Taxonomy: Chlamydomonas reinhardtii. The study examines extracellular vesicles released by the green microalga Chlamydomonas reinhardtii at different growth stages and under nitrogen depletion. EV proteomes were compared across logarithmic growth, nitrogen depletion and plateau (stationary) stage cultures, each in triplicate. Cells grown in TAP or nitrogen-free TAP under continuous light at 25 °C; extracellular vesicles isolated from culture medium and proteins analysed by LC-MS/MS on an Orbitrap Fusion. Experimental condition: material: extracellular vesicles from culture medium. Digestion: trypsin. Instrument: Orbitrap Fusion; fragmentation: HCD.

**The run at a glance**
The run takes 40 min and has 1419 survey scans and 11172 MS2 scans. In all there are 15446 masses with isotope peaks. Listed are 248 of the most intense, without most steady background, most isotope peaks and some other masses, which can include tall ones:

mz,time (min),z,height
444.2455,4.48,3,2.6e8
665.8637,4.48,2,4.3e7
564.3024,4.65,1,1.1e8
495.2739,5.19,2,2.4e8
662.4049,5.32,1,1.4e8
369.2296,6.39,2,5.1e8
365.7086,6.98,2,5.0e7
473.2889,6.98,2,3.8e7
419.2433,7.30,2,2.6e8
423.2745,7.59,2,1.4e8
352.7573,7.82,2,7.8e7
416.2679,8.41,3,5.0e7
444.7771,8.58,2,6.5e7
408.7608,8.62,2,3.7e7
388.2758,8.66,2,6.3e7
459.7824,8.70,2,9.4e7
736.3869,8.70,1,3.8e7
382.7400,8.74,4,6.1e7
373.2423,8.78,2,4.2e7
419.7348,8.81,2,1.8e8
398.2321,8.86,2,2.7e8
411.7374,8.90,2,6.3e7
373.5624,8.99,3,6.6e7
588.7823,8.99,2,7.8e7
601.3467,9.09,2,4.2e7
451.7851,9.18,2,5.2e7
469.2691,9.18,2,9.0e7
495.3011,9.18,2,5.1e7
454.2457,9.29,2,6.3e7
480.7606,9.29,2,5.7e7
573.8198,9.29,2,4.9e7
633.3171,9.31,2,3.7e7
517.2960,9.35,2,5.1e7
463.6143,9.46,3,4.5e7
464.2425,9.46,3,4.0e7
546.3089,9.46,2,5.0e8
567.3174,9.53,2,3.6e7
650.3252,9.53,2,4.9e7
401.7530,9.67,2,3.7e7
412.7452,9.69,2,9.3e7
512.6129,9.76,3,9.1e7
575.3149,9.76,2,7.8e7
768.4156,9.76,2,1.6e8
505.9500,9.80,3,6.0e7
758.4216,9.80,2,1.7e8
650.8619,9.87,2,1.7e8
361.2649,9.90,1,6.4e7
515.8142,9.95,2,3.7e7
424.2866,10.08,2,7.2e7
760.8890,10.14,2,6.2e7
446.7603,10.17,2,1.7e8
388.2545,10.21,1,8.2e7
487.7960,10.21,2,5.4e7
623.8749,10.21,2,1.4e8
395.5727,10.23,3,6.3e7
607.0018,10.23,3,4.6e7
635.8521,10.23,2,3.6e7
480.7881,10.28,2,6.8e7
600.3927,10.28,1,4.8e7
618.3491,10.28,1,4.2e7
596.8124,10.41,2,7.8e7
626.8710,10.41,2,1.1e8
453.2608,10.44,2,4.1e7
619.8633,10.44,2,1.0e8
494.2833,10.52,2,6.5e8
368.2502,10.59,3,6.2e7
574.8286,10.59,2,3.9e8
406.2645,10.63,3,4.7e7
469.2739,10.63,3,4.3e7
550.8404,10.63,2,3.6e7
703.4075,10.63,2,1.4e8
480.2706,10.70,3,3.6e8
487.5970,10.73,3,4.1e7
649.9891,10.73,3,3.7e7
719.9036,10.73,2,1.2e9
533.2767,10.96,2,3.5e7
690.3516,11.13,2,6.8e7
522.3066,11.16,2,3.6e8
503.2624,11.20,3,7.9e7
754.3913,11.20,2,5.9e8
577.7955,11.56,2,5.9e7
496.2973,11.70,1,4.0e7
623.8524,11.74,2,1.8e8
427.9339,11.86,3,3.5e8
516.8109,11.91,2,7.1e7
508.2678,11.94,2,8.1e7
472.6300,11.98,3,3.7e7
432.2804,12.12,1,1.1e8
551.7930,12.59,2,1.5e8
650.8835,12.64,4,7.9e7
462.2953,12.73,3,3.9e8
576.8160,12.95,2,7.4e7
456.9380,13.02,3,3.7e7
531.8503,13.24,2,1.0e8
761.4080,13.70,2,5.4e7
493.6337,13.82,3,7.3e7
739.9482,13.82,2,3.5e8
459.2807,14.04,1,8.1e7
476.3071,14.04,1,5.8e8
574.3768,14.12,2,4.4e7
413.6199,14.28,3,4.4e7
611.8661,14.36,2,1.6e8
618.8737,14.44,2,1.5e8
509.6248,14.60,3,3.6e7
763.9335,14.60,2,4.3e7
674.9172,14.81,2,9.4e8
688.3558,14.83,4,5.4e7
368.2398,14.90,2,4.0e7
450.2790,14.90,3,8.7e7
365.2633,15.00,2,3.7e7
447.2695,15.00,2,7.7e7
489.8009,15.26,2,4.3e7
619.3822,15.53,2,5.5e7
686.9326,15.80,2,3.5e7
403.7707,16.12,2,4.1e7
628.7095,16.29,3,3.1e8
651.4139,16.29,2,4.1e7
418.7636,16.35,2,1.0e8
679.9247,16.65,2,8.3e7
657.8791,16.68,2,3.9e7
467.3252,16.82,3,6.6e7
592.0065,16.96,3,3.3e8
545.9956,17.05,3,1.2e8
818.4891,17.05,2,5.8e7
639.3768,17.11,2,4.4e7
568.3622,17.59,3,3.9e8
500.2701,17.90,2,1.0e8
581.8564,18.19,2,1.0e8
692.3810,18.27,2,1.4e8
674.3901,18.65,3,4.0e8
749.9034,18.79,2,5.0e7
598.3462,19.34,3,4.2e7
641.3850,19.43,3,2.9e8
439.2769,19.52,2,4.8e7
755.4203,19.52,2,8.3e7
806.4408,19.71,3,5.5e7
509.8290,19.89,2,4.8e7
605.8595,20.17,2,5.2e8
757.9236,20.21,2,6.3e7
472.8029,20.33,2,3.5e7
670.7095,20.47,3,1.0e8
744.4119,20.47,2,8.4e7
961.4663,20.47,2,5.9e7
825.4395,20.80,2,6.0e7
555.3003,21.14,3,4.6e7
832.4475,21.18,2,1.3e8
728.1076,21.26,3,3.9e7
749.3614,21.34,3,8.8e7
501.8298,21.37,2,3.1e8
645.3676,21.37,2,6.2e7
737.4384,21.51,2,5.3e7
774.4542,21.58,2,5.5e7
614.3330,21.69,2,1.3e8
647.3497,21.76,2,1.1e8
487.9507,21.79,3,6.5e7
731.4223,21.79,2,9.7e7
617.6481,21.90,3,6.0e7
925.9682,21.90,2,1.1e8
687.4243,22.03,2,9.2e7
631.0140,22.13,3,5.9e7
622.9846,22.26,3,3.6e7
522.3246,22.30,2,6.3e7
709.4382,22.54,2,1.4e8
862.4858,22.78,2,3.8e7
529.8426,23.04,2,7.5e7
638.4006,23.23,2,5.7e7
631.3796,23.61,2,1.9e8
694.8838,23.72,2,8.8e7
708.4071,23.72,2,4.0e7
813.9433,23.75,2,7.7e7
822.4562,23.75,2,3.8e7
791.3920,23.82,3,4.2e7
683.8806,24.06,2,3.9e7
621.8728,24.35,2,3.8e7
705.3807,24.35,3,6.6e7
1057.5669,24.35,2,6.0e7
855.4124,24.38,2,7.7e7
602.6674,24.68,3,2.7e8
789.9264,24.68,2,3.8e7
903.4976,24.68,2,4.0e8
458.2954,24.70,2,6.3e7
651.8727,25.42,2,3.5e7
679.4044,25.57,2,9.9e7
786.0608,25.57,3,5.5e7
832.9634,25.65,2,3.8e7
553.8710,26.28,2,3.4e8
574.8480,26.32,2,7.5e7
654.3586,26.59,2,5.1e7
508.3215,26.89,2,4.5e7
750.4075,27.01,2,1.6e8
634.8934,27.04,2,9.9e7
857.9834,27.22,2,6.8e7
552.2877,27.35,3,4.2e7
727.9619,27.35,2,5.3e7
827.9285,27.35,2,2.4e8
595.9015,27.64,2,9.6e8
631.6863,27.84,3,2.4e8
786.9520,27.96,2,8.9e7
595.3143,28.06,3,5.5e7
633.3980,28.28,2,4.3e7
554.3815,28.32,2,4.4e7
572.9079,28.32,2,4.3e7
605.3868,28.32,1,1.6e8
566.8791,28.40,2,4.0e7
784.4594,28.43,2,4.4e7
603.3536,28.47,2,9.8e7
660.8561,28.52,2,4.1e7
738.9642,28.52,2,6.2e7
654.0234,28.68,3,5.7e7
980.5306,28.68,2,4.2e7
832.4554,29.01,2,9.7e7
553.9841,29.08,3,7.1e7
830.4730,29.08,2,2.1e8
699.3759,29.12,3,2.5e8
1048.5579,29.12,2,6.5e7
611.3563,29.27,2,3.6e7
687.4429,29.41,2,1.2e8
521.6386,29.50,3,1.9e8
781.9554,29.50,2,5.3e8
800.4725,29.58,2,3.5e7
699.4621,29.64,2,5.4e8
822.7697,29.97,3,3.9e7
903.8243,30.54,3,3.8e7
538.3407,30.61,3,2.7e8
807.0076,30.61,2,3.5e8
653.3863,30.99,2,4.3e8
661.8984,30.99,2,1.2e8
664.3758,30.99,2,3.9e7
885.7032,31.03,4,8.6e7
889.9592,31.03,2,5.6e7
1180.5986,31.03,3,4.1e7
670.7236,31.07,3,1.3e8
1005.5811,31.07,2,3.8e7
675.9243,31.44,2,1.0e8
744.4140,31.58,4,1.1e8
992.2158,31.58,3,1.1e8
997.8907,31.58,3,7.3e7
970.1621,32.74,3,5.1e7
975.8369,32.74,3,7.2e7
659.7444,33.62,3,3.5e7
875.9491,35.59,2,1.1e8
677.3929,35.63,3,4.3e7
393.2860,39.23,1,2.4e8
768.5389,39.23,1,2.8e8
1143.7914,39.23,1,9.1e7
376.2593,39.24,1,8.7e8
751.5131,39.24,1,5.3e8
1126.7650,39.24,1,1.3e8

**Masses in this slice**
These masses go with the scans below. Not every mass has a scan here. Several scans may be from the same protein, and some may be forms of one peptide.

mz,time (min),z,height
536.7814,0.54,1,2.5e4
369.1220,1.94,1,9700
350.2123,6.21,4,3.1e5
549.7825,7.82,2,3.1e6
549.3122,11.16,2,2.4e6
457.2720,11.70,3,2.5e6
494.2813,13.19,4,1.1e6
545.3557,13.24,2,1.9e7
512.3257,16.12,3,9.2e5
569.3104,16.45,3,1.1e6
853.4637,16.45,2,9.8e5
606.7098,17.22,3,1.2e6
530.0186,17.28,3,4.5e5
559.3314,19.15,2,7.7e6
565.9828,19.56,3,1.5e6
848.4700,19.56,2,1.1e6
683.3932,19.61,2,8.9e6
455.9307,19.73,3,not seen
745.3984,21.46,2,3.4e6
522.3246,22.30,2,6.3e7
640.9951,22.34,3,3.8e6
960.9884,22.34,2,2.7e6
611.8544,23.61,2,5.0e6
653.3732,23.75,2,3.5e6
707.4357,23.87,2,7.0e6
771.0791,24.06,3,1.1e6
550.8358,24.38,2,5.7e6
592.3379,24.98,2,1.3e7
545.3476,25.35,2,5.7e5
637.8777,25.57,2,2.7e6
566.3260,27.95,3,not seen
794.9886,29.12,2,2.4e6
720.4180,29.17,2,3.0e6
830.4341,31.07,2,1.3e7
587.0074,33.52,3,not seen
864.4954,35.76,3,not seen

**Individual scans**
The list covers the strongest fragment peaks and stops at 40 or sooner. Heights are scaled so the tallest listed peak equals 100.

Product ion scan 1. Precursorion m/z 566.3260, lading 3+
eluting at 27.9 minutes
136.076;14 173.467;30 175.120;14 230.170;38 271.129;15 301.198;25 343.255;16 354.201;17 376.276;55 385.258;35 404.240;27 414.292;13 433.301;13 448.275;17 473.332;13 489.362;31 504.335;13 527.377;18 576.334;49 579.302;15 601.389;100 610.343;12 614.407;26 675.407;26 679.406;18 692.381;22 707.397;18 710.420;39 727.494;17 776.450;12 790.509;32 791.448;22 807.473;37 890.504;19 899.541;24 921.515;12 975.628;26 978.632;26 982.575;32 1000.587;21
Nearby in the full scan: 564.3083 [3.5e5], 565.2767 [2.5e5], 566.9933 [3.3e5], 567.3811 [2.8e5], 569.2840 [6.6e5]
Annotated peaks: y1 (175.120); y3 (385.258); y6 (710.420); y7 (807.473); y7++ (404.240); y8 (921.515); b2 (448.275); b3 (576.334); b4 (675.407); b5 (776.450); b6 (890.504); intact tag (230.170)
Proposed peptide: [TMT6plex]-FAQVTNPPIDPLR (secure, 99%)

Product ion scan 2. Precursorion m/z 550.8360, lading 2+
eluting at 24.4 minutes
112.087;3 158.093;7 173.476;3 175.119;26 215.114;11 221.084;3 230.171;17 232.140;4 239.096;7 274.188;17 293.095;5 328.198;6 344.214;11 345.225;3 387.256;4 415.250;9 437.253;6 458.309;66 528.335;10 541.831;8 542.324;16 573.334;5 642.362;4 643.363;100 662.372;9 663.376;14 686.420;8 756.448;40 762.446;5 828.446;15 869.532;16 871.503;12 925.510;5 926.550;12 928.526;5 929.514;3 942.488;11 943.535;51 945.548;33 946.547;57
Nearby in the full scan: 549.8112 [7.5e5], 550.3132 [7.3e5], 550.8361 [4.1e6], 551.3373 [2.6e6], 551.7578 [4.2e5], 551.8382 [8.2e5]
Annotated peaks: y1 (175.119); y2 (232.140); y3 (345.225); y4 (458.309); y5 (573.334); y6 (686.420); b1 (344.214); b2 (415.250); b3 (528.335); b4 (643.363); b5 (756.448); b6 (869.532); b7 (926.550); y1-NH3 (158.093); y2-NH3 (215.114); y3-NH3 (328.198); a2 (387.256); parent-H2O++ (541.831); parent-NH3++ (542.324); imm R-NH3 (112.087); intact tag (230.171)
Proposed peptide: [TMT6plex]-NALDLLGR (secure, 99%)

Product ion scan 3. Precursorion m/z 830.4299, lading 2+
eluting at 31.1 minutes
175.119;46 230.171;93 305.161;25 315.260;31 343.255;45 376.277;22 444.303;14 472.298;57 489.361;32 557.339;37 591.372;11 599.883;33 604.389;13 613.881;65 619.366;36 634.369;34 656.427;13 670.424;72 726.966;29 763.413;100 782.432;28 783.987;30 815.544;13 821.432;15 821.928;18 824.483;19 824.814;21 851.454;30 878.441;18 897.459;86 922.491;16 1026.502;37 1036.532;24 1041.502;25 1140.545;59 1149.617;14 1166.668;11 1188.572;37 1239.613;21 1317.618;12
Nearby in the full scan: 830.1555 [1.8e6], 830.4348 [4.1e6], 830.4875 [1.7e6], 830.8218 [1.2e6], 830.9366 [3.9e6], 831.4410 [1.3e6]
Annotated peaks: y1 (175.119); y5 (634.369); y6 (763.413); y7 (878.441); y8 (1041.502); y9 (1188.572); y10 (1317.618); b1 (343.255); b2 (472.298); b3 (619.366); b4 (782.432); b5 (897.459); b6 (1026.502); b7 (1140.545); b8 (1239.613); y2-NH3 (305.161); a1 (315.260); a2 (444.303); a3 (591.372); parent-H2O++ (821.432); parent-NH3++ (821.928); intact tag (230.171)
Proposed peptide: [TMT6plex]-LEFYDENVVFR (secure, 99%)

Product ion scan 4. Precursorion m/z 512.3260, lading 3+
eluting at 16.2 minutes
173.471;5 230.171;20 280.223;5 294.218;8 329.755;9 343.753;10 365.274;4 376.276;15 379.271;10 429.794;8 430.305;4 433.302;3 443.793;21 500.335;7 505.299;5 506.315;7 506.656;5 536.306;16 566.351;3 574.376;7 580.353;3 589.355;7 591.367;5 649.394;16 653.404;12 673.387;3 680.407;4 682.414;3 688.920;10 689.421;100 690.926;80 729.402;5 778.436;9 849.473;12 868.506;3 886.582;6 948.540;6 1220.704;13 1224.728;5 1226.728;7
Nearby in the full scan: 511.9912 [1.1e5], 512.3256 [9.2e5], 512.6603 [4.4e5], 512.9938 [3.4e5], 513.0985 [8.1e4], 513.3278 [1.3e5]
Annotated peaks: y1 (376.276); y2 (536.306); y3 (649.394); y4 (778.436); y5 (849.473); y6 (948.540); b1++ (294.218); b2++ (343.753); b3++ (379.271); b4 (886.582); b4++ (443.793); b5++ (500.335); b6++ (580.353); intact tag (230.171)
Proposed peptide: [TMT6plex]-K[TMT6plex]VAELC[Carbamidomethyl]K[TMT6plex] (secure, 99%)

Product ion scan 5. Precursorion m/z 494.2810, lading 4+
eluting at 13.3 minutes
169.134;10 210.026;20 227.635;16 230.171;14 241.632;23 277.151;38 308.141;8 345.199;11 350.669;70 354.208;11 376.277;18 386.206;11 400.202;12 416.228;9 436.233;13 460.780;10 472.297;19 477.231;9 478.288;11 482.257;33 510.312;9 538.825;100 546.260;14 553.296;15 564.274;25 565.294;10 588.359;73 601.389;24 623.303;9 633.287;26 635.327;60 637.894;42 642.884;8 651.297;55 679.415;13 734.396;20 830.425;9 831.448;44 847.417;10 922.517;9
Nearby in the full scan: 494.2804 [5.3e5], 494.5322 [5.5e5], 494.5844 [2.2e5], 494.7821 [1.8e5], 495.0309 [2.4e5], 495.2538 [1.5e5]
Annotated peaks: y1 (376.277); y4 (601.389); y6++ (460.780); y7++ (510.312); y8++ (538.825); y9++ (588.359); y10++ (637.894); b1 (345.199); b2 (482.257); b2++ (241.632); b3 (553.296); b3++ (277.151); b4++ (350.669); b5++ (400.202); intact tag (230.171)
Proposed peptide: [TMT6plex]-DHAM[Oxidation]VVGVYRPAGK[TMT6plex] (secure, 99%)

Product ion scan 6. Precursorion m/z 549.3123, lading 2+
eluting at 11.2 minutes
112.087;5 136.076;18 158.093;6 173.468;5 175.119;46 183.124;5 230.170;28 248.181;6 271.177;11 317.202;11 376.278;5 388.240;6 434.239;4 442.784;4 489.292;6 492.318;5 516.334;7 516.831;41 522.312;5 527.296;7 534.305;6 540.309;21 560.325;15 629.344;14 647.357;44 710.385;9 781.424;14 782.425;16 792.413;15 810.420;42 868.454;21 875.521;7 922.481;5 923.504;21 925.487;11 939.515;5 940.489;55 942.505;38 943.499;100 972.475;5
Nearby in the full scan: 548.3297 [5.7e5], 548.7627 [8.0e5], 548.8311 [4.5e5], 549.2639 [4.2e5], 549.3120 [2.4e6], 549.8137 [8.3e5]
Annotated peaks: y1 (175.119); y6 (710.385); y7 (781.424); b1 (317.202); b2 (388.240); b3 (489.292); b4 (560.325); b5 (647.357); b6 (810.420); b7 (923.504); y1-NH3 (158.093); y2-NH3 (271.177); y3-NH3 (434.239); b5-H2O (629.344); b6-H2O (792.413); a6 (782.425); parent-H2O++ (540.309); imm R-NH3 (112.087); imm Y (136.076); intact tag (230.170)
Proposed peptide: [TMT6plex]-SATASYLR (secure, 99%)

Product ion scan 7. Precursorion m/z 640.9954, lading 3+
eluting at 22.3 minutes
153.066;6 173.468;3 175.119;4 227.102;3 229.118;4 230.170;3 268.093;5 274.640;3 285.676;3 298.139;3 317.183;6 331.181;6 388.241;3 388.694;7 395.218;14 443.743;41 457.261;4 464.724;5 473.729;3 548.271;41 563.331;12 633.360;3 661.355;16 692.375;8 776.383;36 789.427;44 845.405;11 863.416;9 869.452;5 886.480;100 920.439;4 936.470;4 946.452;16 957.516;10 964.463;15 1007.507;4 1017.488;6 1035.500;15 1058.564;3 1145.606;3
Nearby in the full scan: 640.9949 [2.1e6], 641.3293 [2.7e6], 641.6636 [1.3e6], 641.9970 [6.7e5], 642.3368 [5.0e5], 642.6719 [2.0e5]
Annotated peaks: y1 (175.119); y5 (563.331); y6 (692.375); y7 (789.427); y7++ (395.218); y8 (886.480); y8++ (443.743); y9 (957.516); y10 (1058.564); y11 (1145.606); b2 (388.241); b3 (548.271); b4 (661.355); b5 (776.383); b6 (863.416); b7 (964.463); b8 (1035.500); y8-NH3 (869.452); b6-H2O (845.405); b7-H2O (946.452); b8-H2O (1017.488); a4 (633.360); a7 (936.470); a8 (1007.507); internal PE (227.102); internal ID (229.118); internal PEA (298.139); intact tag (230.170)
Proposed peptide: [TMT6plex]-ASC[Carbamidomethyl]IDSTAPPEAVFAR (secure, 99%)

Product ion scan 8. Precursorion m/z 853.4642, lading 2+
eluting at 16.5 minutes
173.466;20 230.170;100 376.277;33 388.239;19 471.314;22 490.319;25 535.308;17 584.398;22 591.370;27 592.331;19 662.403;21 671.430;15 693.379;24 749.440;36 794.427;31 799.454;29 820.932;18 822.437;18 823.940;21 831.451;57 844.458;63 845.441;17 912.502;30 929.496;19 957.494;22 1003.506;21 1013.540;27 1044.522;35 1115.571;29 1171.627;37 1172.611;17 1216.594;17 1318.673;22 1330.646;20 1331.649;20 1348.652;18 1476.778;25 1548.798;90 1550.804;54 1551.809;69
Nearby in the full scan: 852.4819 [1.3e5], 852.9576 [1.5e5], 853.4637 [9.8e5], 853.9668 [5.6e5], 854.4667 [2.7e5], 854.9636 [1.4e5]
Annotated peaks: y1 (376.277); y2 (490.319); y3 (591.370); y4 (662.403); y5 (749.440); y6 (912.502); y7 (1013.540); y9 (1171.627); y10 (1318.673); b2 (388.239); b3 (535.308); b4 (592.331); b5 (693.379); b6 (794.427); b7 (957.494); b8 (1044.522); b9 (1115.571); b10 (1216.594); b11 (1330.646); a7 (929.496); parent-H2O++ (844.458); intact tag (230.170); b11 isotope (1331.649)
Proposed peptide: [TMT6plex]-GTFGTTYSATNK[TMT6plex] (secure, 99%)

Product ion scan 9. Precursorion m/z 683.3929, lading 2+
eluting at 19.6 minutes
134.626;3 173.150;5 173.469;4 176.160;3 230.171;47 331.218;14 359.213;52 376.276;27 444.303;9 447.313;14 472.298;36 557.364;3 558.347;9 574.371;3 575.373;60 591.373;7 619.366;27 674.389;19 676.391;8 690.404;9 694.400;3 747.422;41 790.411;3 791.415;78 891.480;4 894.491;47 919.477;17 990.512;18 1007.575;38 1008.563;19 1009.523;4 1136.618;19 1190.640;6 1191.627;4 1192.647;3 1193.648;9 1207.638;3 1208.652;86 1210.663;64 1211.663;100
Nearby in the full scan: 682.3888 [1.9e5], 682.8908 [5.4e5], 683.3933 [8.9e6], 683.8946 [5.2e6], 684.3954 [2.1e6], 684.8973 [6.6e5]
Annotated peaks: y1 (376.276); y2 (447.313); y3 (575.373); y4 (690.404); y5 (747.422); y6 (894.491); y7 (1007.575); b1 (359.213); b2 (472.298); b3 (619.366); b4 (676.391); b5 (791.415); b6 (919.477); b7 (990.512); y3-H2O (557.364); y3-NH3 (558.347); a1 (331.218); a2 (444.303); a3 (591.373); a6 (891.480); parent-H2O++ (674.389); intact tag (230.171)
Proposed peptide: [TMT6plex]-ELFGDQAK[TMT6plex] (secure, 99%)

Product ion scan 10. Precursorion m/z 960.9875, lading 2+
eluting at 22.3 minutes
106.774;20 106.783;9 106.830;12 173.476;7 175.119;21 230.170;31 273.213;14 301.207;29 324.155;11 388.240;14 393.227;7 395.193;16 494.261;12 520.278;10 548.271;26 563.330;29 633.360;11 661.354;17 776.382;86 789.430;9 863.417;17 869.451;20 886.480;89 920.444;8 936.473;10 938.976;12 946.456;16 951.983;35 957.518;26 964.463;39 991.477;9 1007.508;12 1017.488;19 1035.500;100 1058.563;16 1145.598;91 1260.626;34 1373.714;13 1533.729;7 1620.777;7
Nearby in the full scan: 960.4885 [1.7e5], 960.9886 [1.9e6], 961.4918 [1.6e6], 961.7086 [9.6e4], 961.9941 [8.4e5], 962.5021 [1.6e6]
Same neutral mass as scan 7, at another charge and at about the same time. The peaks in common include scan 7's b8, y1, y5, y7, y8, y9, y10 and y11.
Annotated peaks: y1 (175.119); y3 (393.227); y5 (563.330); y7 (789.430); y8 (886.480); y9 (957.518); y10 (1058.563); y11 (1145.598); y12 (1260.626); y13 (1373.714); y14 (1533.729); y15 (1620.777); b1 (301.207); b2 (388.240); b3 (548.271); b4 (661.354); b5 (776.382); b6 (863.417); b7 (964.463); b8 (1035.500); y8-NH3 (869.451); b7-H2O (946.456); b8-H2O (1017.488); a1 (273.213); a3 (520.278); a4 (633.360); a7 (936.473); a8 (1007.508); parent-H2O++ (951.983); internal PPE (324.155); internal APPE (395.193); internal PPEAV (494.261); intact tag (230.170)
Proposed peptide: [TMT6plex]-ASC[Carbamidomethyl]IDSTAPPEAVFAR (secure, 99%)

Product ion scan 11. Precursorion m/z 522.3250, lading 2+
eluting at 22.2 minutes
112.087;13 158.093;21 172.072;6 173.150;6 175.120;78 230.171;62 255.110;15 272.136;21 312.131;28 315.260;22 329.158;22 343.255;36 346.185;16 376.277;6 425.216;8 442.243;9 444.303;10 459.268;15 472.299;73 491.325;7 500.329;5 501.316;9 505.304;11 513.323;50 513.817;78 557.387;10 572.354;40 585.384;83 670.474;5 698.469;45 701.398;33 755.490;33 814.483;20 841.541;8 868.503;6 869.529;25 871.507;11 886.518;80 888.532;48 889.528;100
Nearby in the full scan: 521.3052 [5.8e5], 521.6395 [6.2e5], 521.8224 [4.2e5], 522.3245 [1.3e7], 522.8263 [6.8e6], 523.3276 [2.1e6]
Annotated peaks: y1 (175.120); y3 (346.185); y4 (459.268); y5 (572.354); y6 (701.398); b1 (343.255); b2 (472.299); b3 (585.384); b4 (698.469); b5 (755.490); b6 (869.529); y1-NH3 (158.093); y2-NH3 (272.136); y3-NH3 (329.158); y4-NH3 (442.243); a1 (315.260); a2 (444.303); a3 (557.387); a4 (670.474); a6 (841.541); parent-H2O++ (513.323); parent-NH3++ (513.817); internal GN (172.072); imm R-NH3 (112.087); intact tag (230.171)
Proposed peptide: [TMT6plex]-LELLGNR (secure, 99%)

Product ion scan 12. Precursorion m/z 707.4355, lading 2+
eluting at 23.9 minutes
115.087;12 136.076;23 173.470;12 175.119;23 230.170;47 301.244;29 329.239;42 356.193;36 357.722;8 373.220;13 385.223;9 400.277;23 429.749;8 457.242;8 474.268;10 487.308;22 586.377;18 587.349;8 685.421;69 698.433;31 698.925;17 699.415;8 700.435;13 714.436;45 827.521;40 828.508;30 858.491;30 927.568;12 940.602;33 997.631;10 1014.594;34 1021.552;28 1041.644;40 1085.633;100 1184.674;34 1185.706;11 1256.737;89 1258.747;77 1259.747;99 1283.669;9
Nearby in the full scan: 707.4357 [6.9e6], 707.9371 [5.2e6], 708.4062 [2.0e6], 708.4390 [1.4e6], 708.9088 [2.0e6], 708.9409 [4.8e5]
Annotated peaks: y1 (175.119); y3 (373.220); y4 (474.268); y5 (587.349); y6 (700.435); y8 (927.568); y9 (1014.594); y10 (1085.633); b1 (329.239); b2 (400.277); b3 (487.308); b4 (586.377); b5 (714.436); b6 (827.521); b7 (940.602); b8 (1041.644); y3-NH3 (356.193); y4-NH3 (457.242); a1 (301.244); parent-H2O++ (698.433); parent-NH3++ (698.925); intact tag (230.170)
Proposed peptide: [TMT6plex]-VASVQLLTPTR (secure, 99%)

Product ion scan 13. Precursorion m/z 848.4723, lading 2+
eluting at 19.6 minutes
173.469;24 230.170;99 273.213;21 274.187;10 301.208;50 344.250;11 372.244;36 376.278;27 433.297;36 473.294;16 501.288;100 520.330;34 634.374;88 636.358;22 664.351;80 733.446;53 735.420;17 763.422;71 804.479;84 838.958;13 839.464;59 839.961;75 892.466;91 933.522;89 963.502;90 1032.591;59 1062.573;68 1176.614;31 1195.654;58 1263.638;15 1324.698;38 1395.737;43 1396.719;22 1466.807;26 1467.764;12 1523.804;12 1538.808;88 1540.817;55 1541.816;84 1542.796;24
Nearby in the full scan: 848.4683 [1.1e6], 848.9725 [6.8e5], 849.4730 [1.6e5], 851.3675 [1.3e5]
Annotated peaks: y1 (376.278); y2 (433.297); y3 (520.330); y4 (634.374); y5 (733.446); y6 (804.479); y7 (933.522); y8 (1032.591); y9 (1195.654); y10 (1324.698); y11 (1395.737); b1 (301.208); b2 (372.244); b3 (501.288); b4 (664.351); b5 (763.422); b6 (892.466); b7 (963.502); b8 (1062.573); b9 (1176.614); b10 (1263.638); a1 (273.213); a2 (344.250); a3 (473.294); a4 (636.358); a5 (735.420); parent-H2O++ (839.464); parent-NH3++ (839.961); intact tag (230.170)
Proposed peptide: [TMT6plex]-AAEYVEAVNSGK[TMT6plex] (secure, 99%)

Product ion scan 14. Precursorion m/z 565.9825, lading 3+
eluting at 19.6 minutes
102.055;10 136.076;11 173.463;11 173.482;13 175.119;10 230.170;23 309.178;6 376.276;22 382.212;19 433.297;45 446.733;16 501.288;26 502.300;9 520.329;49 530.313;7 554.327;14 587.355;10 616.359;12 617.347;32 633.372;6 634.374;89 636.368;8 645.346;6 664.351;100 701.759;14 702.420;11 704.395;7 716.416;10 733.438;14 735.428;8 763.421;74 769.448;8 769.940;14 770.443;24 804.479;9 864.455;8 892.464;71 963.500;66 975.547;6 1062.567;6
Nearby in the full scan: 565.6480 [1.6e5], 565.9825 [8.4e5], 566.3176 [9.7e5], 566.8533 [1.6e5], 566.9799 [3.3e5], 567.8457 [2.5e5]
The same neutral mass as scan 13, at another charge and at about the same time. Recurring here: that scan's b7, b8, y1, y2, y3, y4, y5 and y6.
Annotated peaks: y1 (376.276); y2 (433.297); y3 (520.329); y4 (634.374); y5 (733.438); y6 (804.479); b3 (501.288); b4 (664.351); b5 (763.421); b6 (892.464); b7 (963.500); b8 (1062.567); y4-H2O (616.359); y4-NH3 (617.347); y4-NH3++ (309.178); y5-NH3 (716.416); a5 (735.428); imm E (102.055); imm Y (136.076); intact tag (230.170)
Proposed peptide: [TMT6plex]-AAEYVEAVNSGK[TMT6plex] (secure, 99%)

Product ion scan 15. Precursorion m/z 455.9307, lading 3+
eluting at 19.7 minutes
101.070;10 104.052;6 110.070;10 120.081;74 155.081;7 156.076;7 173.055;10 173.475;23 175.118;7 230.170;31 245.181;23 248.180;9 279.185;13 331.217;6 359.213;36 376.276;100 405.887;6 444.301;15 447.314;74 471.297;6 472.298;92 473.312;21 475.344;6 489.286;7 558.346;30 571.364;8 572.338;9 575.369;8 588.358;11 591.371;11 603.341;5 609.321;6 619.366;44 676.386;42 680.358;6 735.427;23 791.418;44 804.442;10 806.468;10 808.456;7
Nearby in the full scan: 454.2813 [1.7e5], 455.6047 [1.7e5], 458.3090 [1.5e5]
Same neutral mass as scan 9, at another charge and at about the same time. The peaks in common include that scan's b1, b2, b3, b4, b5, y1, y2 and y3.
Annotated peaks: y1 (376.276); y2 (447.314); y3 (575.369); b1 (359.213); b2 (472.298); b3 (619.366); b4 (676.386); b5 (791.418); y3-NH3 (558.346); a1 (331.217); a2 (444.301); a3 (591.371); internal GD (173.055); imm Q (101.070); imm F (120.081); intact tag (230.170)
Proposed peptide: [TMT6plex]-ELFGDQAK[TMT6plex] (secure, 99%)

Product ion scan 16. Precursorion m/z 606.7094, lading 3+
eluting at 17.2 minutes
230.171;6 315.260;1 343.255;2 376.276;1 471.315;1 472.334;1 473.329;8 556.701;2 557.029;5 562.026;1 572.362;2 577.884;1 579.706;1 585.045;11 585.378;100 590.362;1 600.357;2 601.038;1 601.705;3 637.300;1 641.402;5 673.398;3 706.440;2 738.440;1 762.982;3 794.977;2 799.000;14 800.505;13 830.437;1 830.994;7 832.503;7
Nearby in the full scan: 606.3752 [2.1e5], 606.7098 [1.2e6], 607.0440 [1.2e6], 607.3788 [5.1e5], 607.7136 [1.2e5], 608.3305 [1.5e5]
Annotated peaks: y1 (376.276); y2 (473.329); y4++ (472.334); y8++ (738.440); b1 (343.255); b2 (471.315); b3 (600.357); b7++ (673.398); y8-CH4SO++ (706.440); a1 (315.260); a3 (572.362); parent-CH4SO+++ (585.378); parent-NH3+++ (601.038); intact tag (230.171)
Proposed peptide: [TMT6plex]-LQEM[Oxidation]QLK[TMT6plex]PK[TMT6plex] (probable, 90%)

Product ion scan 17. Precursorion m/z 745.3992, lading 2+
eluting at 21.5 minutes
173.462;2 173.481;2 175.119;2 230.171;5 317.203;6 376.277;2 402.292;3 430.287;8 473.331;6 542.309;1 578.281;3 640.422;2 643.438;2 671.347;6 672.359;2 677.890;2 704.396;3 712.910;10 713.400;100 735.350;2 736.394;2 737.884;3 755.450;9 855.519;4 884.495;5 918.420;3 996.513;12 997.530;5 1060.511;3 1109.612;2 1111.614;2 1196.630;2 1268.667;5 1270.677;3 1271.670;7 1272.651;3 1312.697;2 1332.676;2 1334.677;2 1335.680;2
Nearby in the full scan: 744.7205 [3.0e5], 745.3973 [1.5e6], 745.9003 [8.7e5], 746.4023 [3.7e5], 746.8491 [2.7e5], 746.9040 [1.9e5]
Annotated peaks: y1 (175.119); y6 (735.350); y9 (1060.511); b1 (317.203); b2 (430.287); b4 (640.422); b5 (755.450); b6 (884.495); b8 (1111.614); y5-CH4SO (542.309); y6-CH4SO (671.347); y9-CH4SO (996.513); a2 (402.292); parent-CH4SO++ (713.400); parent-H2O++ (736.394); intact tag (230.171)
Proposed peptide: [TMT6plex]-SLPLDEINGM[Oxidation]R (secure, 99%)

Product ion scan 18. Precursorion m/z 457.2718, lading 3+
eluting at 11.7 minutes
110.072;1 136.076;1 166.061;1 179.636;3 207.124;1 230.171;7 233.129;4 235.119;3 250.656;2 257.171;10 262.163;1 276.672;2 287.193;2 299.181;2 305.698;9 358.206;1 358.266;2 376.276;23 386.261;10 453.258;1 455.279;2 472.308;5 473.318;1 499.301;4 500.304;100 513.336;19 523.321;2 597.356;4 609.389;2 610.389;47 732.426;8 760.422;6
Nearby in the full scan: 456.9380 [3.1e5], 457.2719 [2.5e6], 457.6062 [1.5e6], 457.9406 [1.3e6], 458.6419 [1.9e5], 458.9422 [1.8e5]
Annotated peaks: y1 (376.276); y2 (513.336); y2++ (257.171); y3 (610.389); y3++ (305.698); b1 (287.193); b2 (386.261); b3 (500.304); b4 (597.356); b5 (760.422); a2 (358.266); a3 (472.308); a5 (732.426); internal PH-CO (207.124); internal PH (235.119); imm H (110.072); imm Y (136.076); intact tag (230.171)
Proposed peptide: [TMT6plex]-GVNPYPHK[TMT6plex] (secure, 99%)

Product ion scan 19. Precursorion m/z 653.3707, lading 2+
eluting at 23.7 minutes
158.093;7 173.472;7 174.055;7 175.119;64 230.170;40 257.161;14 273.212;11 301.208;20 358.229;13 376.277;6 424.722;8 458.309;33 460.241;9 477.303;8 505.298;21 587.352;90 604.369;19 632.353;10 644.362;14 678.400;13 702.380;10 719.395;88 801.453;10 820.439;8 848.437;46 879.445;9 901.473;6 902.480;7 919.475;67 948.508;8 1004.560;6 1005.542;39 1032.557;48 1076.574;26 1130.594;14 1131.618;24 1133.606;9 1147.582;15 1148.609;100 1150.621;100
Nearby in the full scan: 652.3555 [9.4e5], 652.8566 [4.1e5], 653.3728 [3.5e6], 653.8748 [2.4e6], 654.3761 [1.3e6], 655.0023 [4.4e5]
Annotated peaks: y1 (175.119); y4 (458.309); y5 (587.352); y6 (702.380); y7 (801.453); y8 (948.508); y9 (1005.542); b1 (301.208); b2 (358.229); b3 (505.298); b4 (604.369); b5 (719.395); b6 (848.437); b7 (919.475); b8 (1032.557); b9 (1131.618); y1-NH3 (158.093); y2-NH3 (257.161); a1 (273.212); a3 (477.303); a6 (820.439); a8 (1004.560); parent-H2O++ (644.362); intact tag (230.170)
Proposed peptide: [TMT6plex]-AGFVDEALVR (secure, 99%)

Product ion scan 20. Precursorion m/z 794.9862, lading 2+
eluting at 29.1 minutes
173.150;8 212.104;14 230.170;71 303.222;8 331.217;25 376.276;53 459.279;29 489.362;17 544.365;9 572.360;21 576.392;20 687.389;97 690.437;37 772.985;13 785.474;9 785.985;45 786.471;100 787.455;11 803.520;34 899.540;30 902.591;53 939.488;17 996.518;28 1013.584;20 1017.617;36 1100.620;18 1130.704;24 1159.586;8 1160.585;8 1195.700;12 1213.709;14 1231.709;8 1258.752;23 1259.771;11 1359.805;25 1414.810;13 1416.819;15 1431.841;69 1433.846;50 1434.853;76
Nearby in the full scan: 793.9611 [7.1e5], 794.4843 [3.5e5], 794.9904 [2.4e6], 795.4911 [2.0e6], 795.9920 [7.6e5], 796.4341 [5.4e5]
Annotated peaks: y1 (376.276); y2 (489.362); y3 (576.392); y4 (690.437); y5 (803.520); y6 (902.591); y7 (1017.617); y8 (1130.704); y9 (1258.752); b1 (331.217); b2 (459.279); b3 (572.360); b4 (687.389); b6 (899.540); b7 (1013.584); b8 (1100.620); b9 (1213.709); b9-H2O (1195.700); a1 (303.222); a3 (544.365); parent-H2O++ (785.985); intact tag (230.170)
Proposed peptide: [TMT6plex]-TQLDVLNSLK[TMT6plex] (secure, 99%)

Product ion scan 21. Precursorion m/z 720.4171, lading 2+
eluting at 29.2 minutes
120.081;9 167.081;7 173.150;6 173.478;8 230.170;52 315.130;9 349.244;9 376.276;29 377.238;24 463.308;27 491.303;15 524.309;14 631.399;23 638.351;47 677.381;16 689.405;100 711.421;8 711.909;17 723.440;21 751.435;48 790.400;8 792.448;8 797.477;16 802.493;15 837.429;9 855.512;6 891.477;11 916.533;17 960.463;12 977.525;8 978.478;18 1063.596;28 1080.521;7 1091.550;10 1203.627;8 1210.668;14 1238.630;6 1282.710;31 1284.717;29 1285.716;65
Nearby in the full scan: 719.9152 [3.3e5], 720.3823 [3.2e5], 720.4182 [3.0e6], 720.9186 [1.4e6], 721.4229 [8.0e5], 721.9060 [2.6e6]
Annotated peaks: y1 (376.276); y2 (463.308); y4 (689.405); y5 (802.493); y6 (916.533); y7 (1063.596); b1 (377.238); b2 (524.309); b3 (638.351); b4 (751.435); b6 (977.525); a1 (349.244); a4 (723.440); parent-H2O++ (711.421); parent-NH3++ (711.909); imm F (120.081); intact tag (230.170)
Proposed peptide: [TMT6plex]-FFNLPESK[TMT6plex] (secure, 99%)

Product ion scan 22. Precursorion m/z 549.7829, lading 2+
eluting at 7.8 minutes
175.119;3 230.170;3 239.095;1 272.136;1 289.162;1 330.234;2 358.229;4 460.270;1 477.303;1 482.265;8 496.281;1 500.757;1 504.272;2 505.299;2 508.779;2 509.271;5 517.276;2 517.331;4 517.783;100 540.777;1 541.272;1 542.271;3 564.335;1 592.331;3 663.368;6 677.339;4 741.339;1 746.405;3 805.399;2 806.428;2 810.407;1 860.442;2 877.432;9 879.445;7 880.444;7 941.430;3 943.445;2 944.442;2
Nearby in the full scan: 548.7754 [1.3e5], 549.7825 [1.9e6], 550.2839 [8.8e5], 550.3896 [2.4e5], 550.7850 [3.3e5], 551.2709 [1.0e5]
Annotated peaks: y1 (175.119); y2 (289.162); y6 (741.339); b1 (358.229); b2 (505.299); b3 (592.331); b4 (663.368); b5 (810.407); y2-NH3 (272.136); y6-CH4SO (677.339); b5-CH4SO (746.405); a1 (330.234); a2 (477.303); a3 (564.335); parent-CH4SO++ (517.783); parent-H2O++ (540.777); parent-NH3++ (541.272); intact tag (230.170)
Proposed peptide: [TMT6plex]-QFSAM[Oxidation]NR (probable, 90%)

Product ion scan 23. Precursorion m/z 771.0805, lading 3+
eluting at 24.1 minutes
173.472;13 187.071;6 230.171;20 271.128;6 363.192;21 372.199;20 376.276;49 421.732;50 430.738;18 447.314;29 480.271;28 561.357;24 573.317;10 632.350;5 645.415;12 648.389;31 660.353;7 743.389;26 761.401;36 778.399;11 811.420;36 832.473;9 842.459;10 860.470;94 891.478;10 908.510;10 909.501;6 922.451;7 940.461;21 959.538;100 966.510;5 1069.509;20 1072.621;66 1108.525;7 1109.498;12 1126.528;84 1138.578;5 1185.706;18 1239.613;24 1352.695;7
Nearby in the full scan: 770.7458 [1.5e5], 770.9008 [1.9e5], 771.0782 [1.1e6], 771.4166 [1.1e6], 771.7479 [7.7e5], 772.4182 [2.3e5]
Annotated peaks: y1 (376.276); y2 (447.314); y3 (561.357); y4 (648.389); y5 (811.420); y6 (940.461); y7 (1069.509); y8 (1126.528); y9 (1239.613); y10 (1352.695); b3 (573.317); b4 (660.353); b5 (761.401); b6 (860.470); b7 (959.538); b8 (1072.621); b9 (1185.706); y6-H2O (922.451); y8-H2O (1108.525); y8-NH3 (1109.498); b5-H2O (743.389); b6-H2O (842.459); a6 (832.473); internal GE (187.071); intact tag (230.171)
Proposed peptide: [TMT6plex]-NTQSTVVLIGEEM[Dioxidation]SNAK[TMT6plex] (probable, 90%)

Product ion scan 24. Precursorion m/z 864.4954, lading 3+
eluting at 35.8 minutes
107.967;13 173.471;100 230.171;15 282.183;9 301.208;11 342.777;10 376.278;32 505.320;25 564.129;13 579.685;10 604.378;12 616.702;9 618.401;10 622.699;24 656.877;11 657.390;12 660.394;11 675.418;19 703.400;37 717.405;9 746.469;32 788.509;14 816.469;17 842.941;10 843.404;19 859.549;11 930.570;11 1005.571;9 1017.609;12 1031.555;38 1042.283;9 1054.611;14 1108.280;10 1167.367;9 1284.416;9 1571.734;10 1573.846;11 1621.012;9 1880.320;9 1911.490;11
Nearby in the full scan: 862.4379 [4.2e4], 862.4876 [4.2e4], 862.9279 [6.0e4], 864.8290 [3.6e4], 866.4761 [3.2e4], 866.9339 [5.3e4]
Annotated peaks: y1 (376.278); y2 (505.320); y3 (604.378); y4 (675.418); y5 (746.469); y6 (859.549); y8 (1017.609); b5 (717.405); b6 (816.469); b8 (1031.555); internal PAI (282.183); intact tag (230.171)
Proposed peptide: [TMT6plex]-LDSTAVSQPAIYVASLAAVEK[TMT6plex] (secure, 99%)

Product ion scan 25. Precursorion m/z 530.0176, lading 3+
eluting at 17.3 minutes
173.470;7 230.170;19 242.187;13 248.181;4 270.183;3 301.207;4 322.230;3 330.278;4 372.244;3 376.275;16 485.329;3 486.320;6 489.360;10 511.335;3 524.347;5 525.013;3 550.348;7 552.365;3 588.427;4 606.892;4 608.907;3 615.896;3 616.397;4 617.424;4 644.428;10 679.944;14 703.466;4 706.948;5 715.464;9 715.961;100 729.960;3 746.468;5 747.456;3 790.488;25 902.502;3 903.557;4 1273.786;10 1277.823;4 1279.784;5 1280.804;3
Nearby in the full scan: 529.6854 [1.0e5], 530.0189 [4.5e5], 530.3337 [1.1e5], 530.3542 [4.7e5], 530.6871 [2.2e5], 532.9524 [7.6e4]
Annotated peaks: y1 (376.275); y2 (489.360); y3 (617.424); y4 (746.468); y5++ (552.365); y6++ (608.907); y7++ (644.428); b1 (301.207); b2 (372.244); b3 (485.329); b5++ (486.320); b6++ (550.348); b7++ (606.892); parent-NH3+++ (524.347); intact tag (230.170)
Proposed peptide: [TMT6plex]-AALK[TMT6plex]EQIK[TMT6plex] (secure, 99%)

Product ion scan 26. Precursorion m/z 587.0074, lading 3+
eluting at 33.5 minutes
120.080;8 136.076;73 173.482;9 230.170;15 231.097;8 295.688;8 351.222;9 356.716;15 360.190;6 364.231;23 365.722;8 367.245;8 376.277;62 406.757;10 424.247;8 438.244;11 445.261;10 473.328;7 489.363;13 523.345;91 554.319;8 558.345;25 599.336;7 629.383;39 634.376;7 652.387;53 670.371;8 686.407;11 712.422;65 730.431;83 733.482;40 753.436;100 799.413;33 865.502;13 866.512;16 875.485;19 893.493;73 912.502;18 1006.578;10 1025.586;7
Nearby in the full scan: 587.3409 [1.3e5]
Annotated peaks: y1 (376.277); y2 (523.345); y3 (652.387); y4 (753.436); y5 (866.512); b2 (445.261); b3 (558.345); b4 (629.383); b5 (730.431); b6 (893.493); b7 (1006.578); y3-H2O (634.376); b5-H2O (712.422); b6-H2O (875.485); a6 (865.502); internal TE (231.097); imm F (120.080); imm Y (136.076); intact tag (230.170)
Proposed peptide: [TMT6plex]-TNLATYITEFK[TMT6plex] (secure, 99%)

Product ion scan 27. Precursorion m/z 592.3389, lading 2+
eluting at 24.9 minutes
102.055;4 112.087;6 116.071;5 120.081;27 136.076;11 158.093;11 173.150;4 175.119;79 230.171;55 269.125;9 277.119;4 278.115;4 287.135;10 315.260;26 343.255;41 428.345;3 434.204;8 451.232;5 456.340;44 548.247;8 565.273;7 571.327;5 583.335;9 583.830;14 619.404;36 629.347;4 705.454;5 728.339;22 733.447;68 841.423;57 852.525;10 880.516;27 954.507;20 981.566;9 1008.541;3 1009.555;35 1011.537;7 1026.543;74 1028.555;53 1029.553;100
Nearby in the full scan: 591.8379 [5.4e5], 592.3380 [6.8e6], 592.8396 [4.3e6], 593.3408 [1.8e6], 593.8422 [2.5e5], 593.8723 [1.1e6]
Annotated peaks: y1 (175.119); y3 (451.232); y4 (565.273); y5 (728.339); y6 (841.423); b1 (343.255); b2 (456.340); b3 (619.404); b4 (733.447); b5 (880.516); b6 (1009.555); y1-NH3 (158.093); y2-NH3 (287.135); y3-NH3 (434.204); y4-NH3 (548.247); a1 (315.260); a2 (428.345); a4 (705.454); a5 (852.525); a6 (981.566); parent-H2O++ (583.335); parent-NH3++ (583.830); internal FE (277.119); internal YN (278.115); imm E (102.055); imm R-NH3 (112.087); imm F (120.081); imm Y (136.076); intact tag (230.171)
Proposed peptide: [TMT6plex]-ILYNFER (secure, 99%)

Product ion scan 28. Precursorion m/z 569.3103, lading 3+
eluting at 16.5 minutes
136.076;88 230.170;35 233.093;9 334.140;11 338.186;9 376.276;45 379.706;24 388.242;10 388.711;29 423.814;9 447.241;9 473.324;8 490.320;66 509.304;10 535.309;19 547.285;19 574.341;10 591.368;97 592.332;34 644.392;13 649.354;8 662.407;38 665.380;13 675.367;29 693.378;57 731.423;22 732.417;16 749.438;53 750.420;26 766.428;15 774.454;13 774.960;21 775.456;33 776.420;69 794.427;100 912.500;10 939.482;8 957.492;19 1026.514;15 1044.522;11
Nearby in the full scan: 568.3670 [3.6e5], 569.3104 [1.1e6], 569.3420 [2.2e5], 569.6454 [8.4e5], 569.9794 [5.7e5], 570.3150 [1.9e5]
The same neutral mass as scan 8, in a different charge state and at about the same time. Shared peaks include that scan's b7, b8, y1, y2, y3, y4, y5 and y6.
Annotated peaks: y1 (376.276); y2 (490.320); y3 (591.368); y4 (662.407); y5 (749.438); y6 (912.500); b2 (388.242); b3 (535.309); b4 (592.332); b5 (693.378); b6 (794.427); b7 (957.492); b8 (1044.522); y3-NH3 (574.341); y4-H2O (644.392); y5-H2O (731.423); y5-NH3 (732.417); b5-H2O (675.367); b6-H2O (776.420); b7-H2O (939.482); b8-H2O (1026.514); a5 (665.380); a6 (766.428); imm Y (136.076); intact tag (230.170)
Proposed peptide: [TMT6plex]-GTFGTTYSATNK[TMT6plex] (secure, 99%)

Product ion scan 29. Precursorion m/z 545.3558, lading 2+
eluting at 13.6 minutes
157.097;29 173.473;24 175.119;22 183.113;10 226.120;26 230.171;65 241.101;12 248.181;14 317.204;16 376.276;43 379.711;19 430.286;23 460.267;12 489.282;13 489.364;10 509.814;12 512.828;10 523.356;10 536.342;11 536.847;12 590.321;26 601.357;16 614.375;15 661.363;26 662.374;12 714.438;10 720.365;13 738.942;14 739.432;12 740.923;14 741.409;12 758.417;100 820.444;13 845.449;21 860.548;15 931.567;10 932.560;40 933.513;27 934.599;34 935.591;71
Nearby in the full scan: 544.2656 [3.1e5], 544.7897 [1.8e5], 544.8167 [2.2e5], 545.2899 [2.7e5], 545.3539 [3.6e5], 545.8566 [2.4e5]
Annotated peaks: y1 (376.276); y2 (489.364); b1 (317.204); b5 (601.357); b6 (714.438); parent-NH3++ (536.847); intact tag (230.171)
Proposed peptide: [TMT6plex]-SAAAALK[TMT6plex] (probable, 85%)

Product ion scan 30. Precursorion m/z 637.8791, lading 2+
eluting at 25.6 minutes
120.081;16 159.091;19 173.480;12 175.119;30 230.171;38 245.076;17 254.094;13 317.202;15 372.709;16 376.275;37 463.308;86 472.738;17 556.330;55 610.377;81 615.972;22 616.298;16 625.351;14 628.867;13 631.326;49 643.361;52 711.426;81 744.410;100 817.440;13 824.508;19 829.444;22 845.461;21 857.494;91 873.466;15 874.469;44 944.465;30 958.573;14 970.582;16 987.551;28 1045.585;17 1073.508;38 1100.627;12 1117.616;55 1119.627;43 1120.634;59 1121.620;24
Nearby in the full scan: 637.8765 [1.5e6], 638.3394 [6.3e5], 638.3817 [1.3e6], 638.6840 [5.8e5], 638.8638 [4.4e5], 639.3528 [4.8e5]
Annotated peaks: y1 (175.119); y8 (845.461); b1 (317.202); b6 (817.440); b7 (874.469); b8 (987.551); b9 (1100.627); parent-H2O++ (628.867); intact tag (230.171)
Proposed peptide: [TMT6plex]-SIAC[Carbamidomethyl]VGGLLR (probable, 90%)

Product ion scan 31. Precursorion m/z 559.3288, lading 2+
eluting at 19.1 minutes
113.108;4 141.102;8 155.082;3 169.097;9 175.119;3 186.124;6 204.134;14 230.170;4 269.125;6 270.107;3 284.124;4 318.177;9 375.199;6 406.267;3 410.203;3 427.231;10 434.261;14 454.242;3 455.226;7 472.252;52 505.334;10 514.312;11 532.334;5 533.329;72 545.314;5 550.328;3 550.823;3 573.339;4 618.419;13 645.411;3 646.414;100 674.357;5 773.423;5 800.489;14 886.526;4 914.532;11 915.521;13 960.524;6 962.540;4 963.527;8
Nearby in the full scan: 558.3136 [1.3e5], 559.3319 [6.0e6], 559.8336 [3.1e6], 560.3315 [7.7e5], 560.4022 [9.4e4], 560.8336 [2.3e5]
Annotated peaks: y1 (175.119); y5 (573.339); b3 (545.314); b4 (674.357); b5 (773.423); b6 (886.526); parent-H2O++ (550.328); intact tag (230.170)
Proposed peptide: [TMT6plex]-SLDEVIGR (probable, 90%)

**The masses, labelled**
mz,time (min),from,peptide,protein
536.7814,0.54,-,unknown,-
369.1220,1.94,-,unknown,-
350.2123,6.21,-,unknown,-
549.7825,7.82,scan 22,[TMT6plex]-QFSAM[Oxidation]NR,Uncharacterized protein (A8IPQ9)
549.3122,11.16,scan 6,[TMT6plex]-SATASYLR,glutamate synthase (ferredoxin) (A0A2K3D3L7)
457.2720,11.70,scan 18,[TMT6plex]-GVNPYPHK[TMT6plex],Lysine--tRNA ligase (A8J7C8)
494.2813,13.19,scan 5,[TMT6plex]-DHAM[Oxidation]VVGVYRPAGK[TMT6plex],rRNA 2'-O-methyltransferase fibrillarin (A8IA86)
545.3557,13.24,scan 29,[TMT6plex]-SAAAALK[TMT6plex],Uncharacterized protein (A8IPQ9)
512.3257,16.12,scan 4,[TMT6plex]-K[TMT6plex]VAELC[Carbamidomethyl]K[TMT6plex],Malonyl-CoA:ACP transacylase (MAT) domain-containing protein (A0A2K3CY26)
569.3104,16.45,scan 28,[TMT6plex]-GTFGTTYSATNK[TMT6plex],Uncharacterized protein (A8IPQ9)
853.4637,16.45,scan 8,[TMT6plex]-GTFGTTYSATNK[TMT6plex],Uncharacterized protein (A8IPQ9)
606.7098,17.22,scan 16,[TMT6plex]-LQEM[Oxidation]QLK[TMT6plex]PK[TMT6plex],rRNA 2'-O-methyltransferase fibrillarin (A8IA86)
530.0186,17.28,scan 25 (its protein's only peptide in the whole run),[TMT6plex]-AALK[TMT6plex]EQIK[TMT6plex],rps14 (rests on one peptide)
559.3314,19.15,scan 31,[TMT6plex]-SLDEVIGR,glutamate synthase (ferredoxin) (A0A2K3D3L7)
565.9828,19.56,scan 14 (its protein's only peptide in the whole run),[TMT6plex]-AAEYVEAVNSGK[TMT6plex],Eukaryotic translation initiation factor 3 subunit F (A0A2K3CT30) (rests on one peptide)
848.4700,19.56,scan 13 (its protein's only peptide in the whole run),[TMT6plex]-AAEYVEAVNSGK[TMT6plex],Eukaryotic translation initiation factor 3 subunit F (A0A2K3CT30) (rests on one peptide)
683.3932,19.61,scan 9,[TMT6plex]-ELFGDQAK[TMT6plex],Lysine--tRNA ligase (A8J7C8)
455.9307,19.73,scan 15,[TMT6plex]-ELFGDQAK[TMT6plex],Lysine--tRNA ligase (A8J7C8)
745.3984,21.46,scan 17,[TMT6plex]-SLPLDEINGM[Oxidation]R,Uncharacterized protein (A8IPQ9)
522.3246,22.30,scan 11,[TMT6plex]-LELLGNR,Leucine-rich repeat-containing N-terminal plant-type domain-containing protein (A0A2K3D0L8)
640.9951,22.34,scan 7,[TMT6plex]-ASC[Carbamidomethyl]IDSTAPPEAVFAR,rRNA 2'-O-methyltransferase fibrillarin (A8IA86)
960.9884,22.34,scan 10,[TMT6plex]-ASC[Carbamidomethyl]IDSTAPPEAVFAR,rRNA 2'-O-methyltransferase fibrillarin (A8IA86)
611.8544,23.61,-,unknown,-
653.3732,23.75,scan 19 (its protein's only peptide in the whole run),[TMT6plex]-AGFVDEALVR,ShKT domain-containing protein (A0A2K3DU29) (rests on one peptide)
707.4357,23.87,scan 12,[TMT6plex]-VASVQLLTPTR,Leucine-rich repeat-containing N-terminal plant-type domain-containing protein (A0A2K3D0L8)
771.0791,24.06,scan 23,[TMT6plex]-NTQSTVVLIGEEM[Dioxidation]SNAK[TMT6plex],C2 domain-containing protein (A0A2K3DX01)
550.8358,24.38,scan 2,[TMT6plex]-NALDLLGR,Glycoside-hydrolase family GH114 TIM-barrel domain-containing protein (A0A2K3DRG0)
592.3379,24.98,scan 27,[TMT6plex]-ILYNFER,C2 domain-containing protein (A0A2K3DX01)
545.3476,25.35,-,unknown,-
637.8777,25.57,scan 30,[TMT6plex]-SIAC[Carbamidomethyl]VGGLLR,Leucine-rich repeat-containing N-terminal plant-type domain-containing protein (A0A2K3D0L8)
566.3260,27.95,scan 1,[TMT6plex]-FAQVTNPPIDPLR,glutamate synthase (ferredoxin) (A0A2K3D3L7)
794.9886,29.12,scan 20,[TMT6plex]-TQLDVLNSLK[TMT6plex],Leucine-rich repeat-containing N-terminal plant-type domain-containing protein (A0A2K3D0L8)
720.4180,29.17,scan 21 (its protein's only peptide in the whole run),[TMT6plex]-FFNLPESK[TMT6plex],NAD(P)-binding domain-containing protein (A0A2K3E0N9) (rests on one peptide)
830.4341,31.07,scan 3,[TMT6plex]-LEFYDENVVFR,Uncharacterized protein (A8IPQ9)
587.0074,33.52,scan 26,[TMT6plex]-TNLATYITEFK[TMT6plex],Glycoside-hydrolase family GH114 TIM-barrel domain-containing protein (A0A2K3DRG0)
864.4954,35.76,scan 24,[TMT6plex]-LDSTAVSQPAIYVASLAAVEK[TMT6plex],Malonyl-CoA:ACP transacylase (MAT) domain-containing protein (A0A2K3CY26)

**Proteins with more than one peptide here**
- Scans 1, 6 and 31: 3 peptides of glutamate synthase (ferredoxin) (CHLRE_12g514050v5, A0A2K3D3L7). These scans cover residues 610-622, 1030-1037 and 1299-1306 of its 1629 residues.
- Scans 2 and 26: 2 peptides of Glycoside-hydrolase family GH114 TIM-barrel domain-containing protein (CHLRE_06g307650v5, A0A2K3DRG0). These scans cover residues 91-101 and 590-597 of its 771 residues.
- Scans 3, 8, 17, 22, 28 and 29: 5 peptides of Uncharacterized protein (CHLRE_17g705000v5, A8IPQ9). These scans cover residues 77-87, 180-191, 307-313, 450-456 and 468-478 of its 613 residues.
- Scans 4 and 24: 2 peptides of Malonyl-CoA:ACP transacylase (MAT) domain-containing protein (CHLRE_14g621650v5, A0A2K3CY26). These scans cover residues 98-118 and 188-194 of its 349 residues.
- Scans 5, 7, 10 and 16: 3 peptides of rRNA 2'-O-methyltransferase fibrillarin (CHLRE_02g077300v5, A8IA86). These scans cover residues 260-275, 280-288 and 299-312 of its 315 residues.
- Scans 9, 15 and 18: 2 peptides of Lysine--tRNA ligase (CHLRE_03g160500v5, A8J7C8). These scans cover residues 98-105 and 516-523 of its 591 residues.
- Scans 11, 12, 20 and 30: 4 peptides of Leucine-rich repeat-containing N-terminal plant-type domain-containing protein (CHLRE_13g584450v5, A0A2K3D0L8). These scans cover residues 2799-2808, 4755-4761, 8082-8092 and 8171-8180 of its 9388 residues.
- Scans 23 and 27: 2 peptides of C2 domain-containing protein (CHLRE_03g170150v5, A0A2K3DX01). These scans cover residues 16-22 and 79-95 of its 645 residues.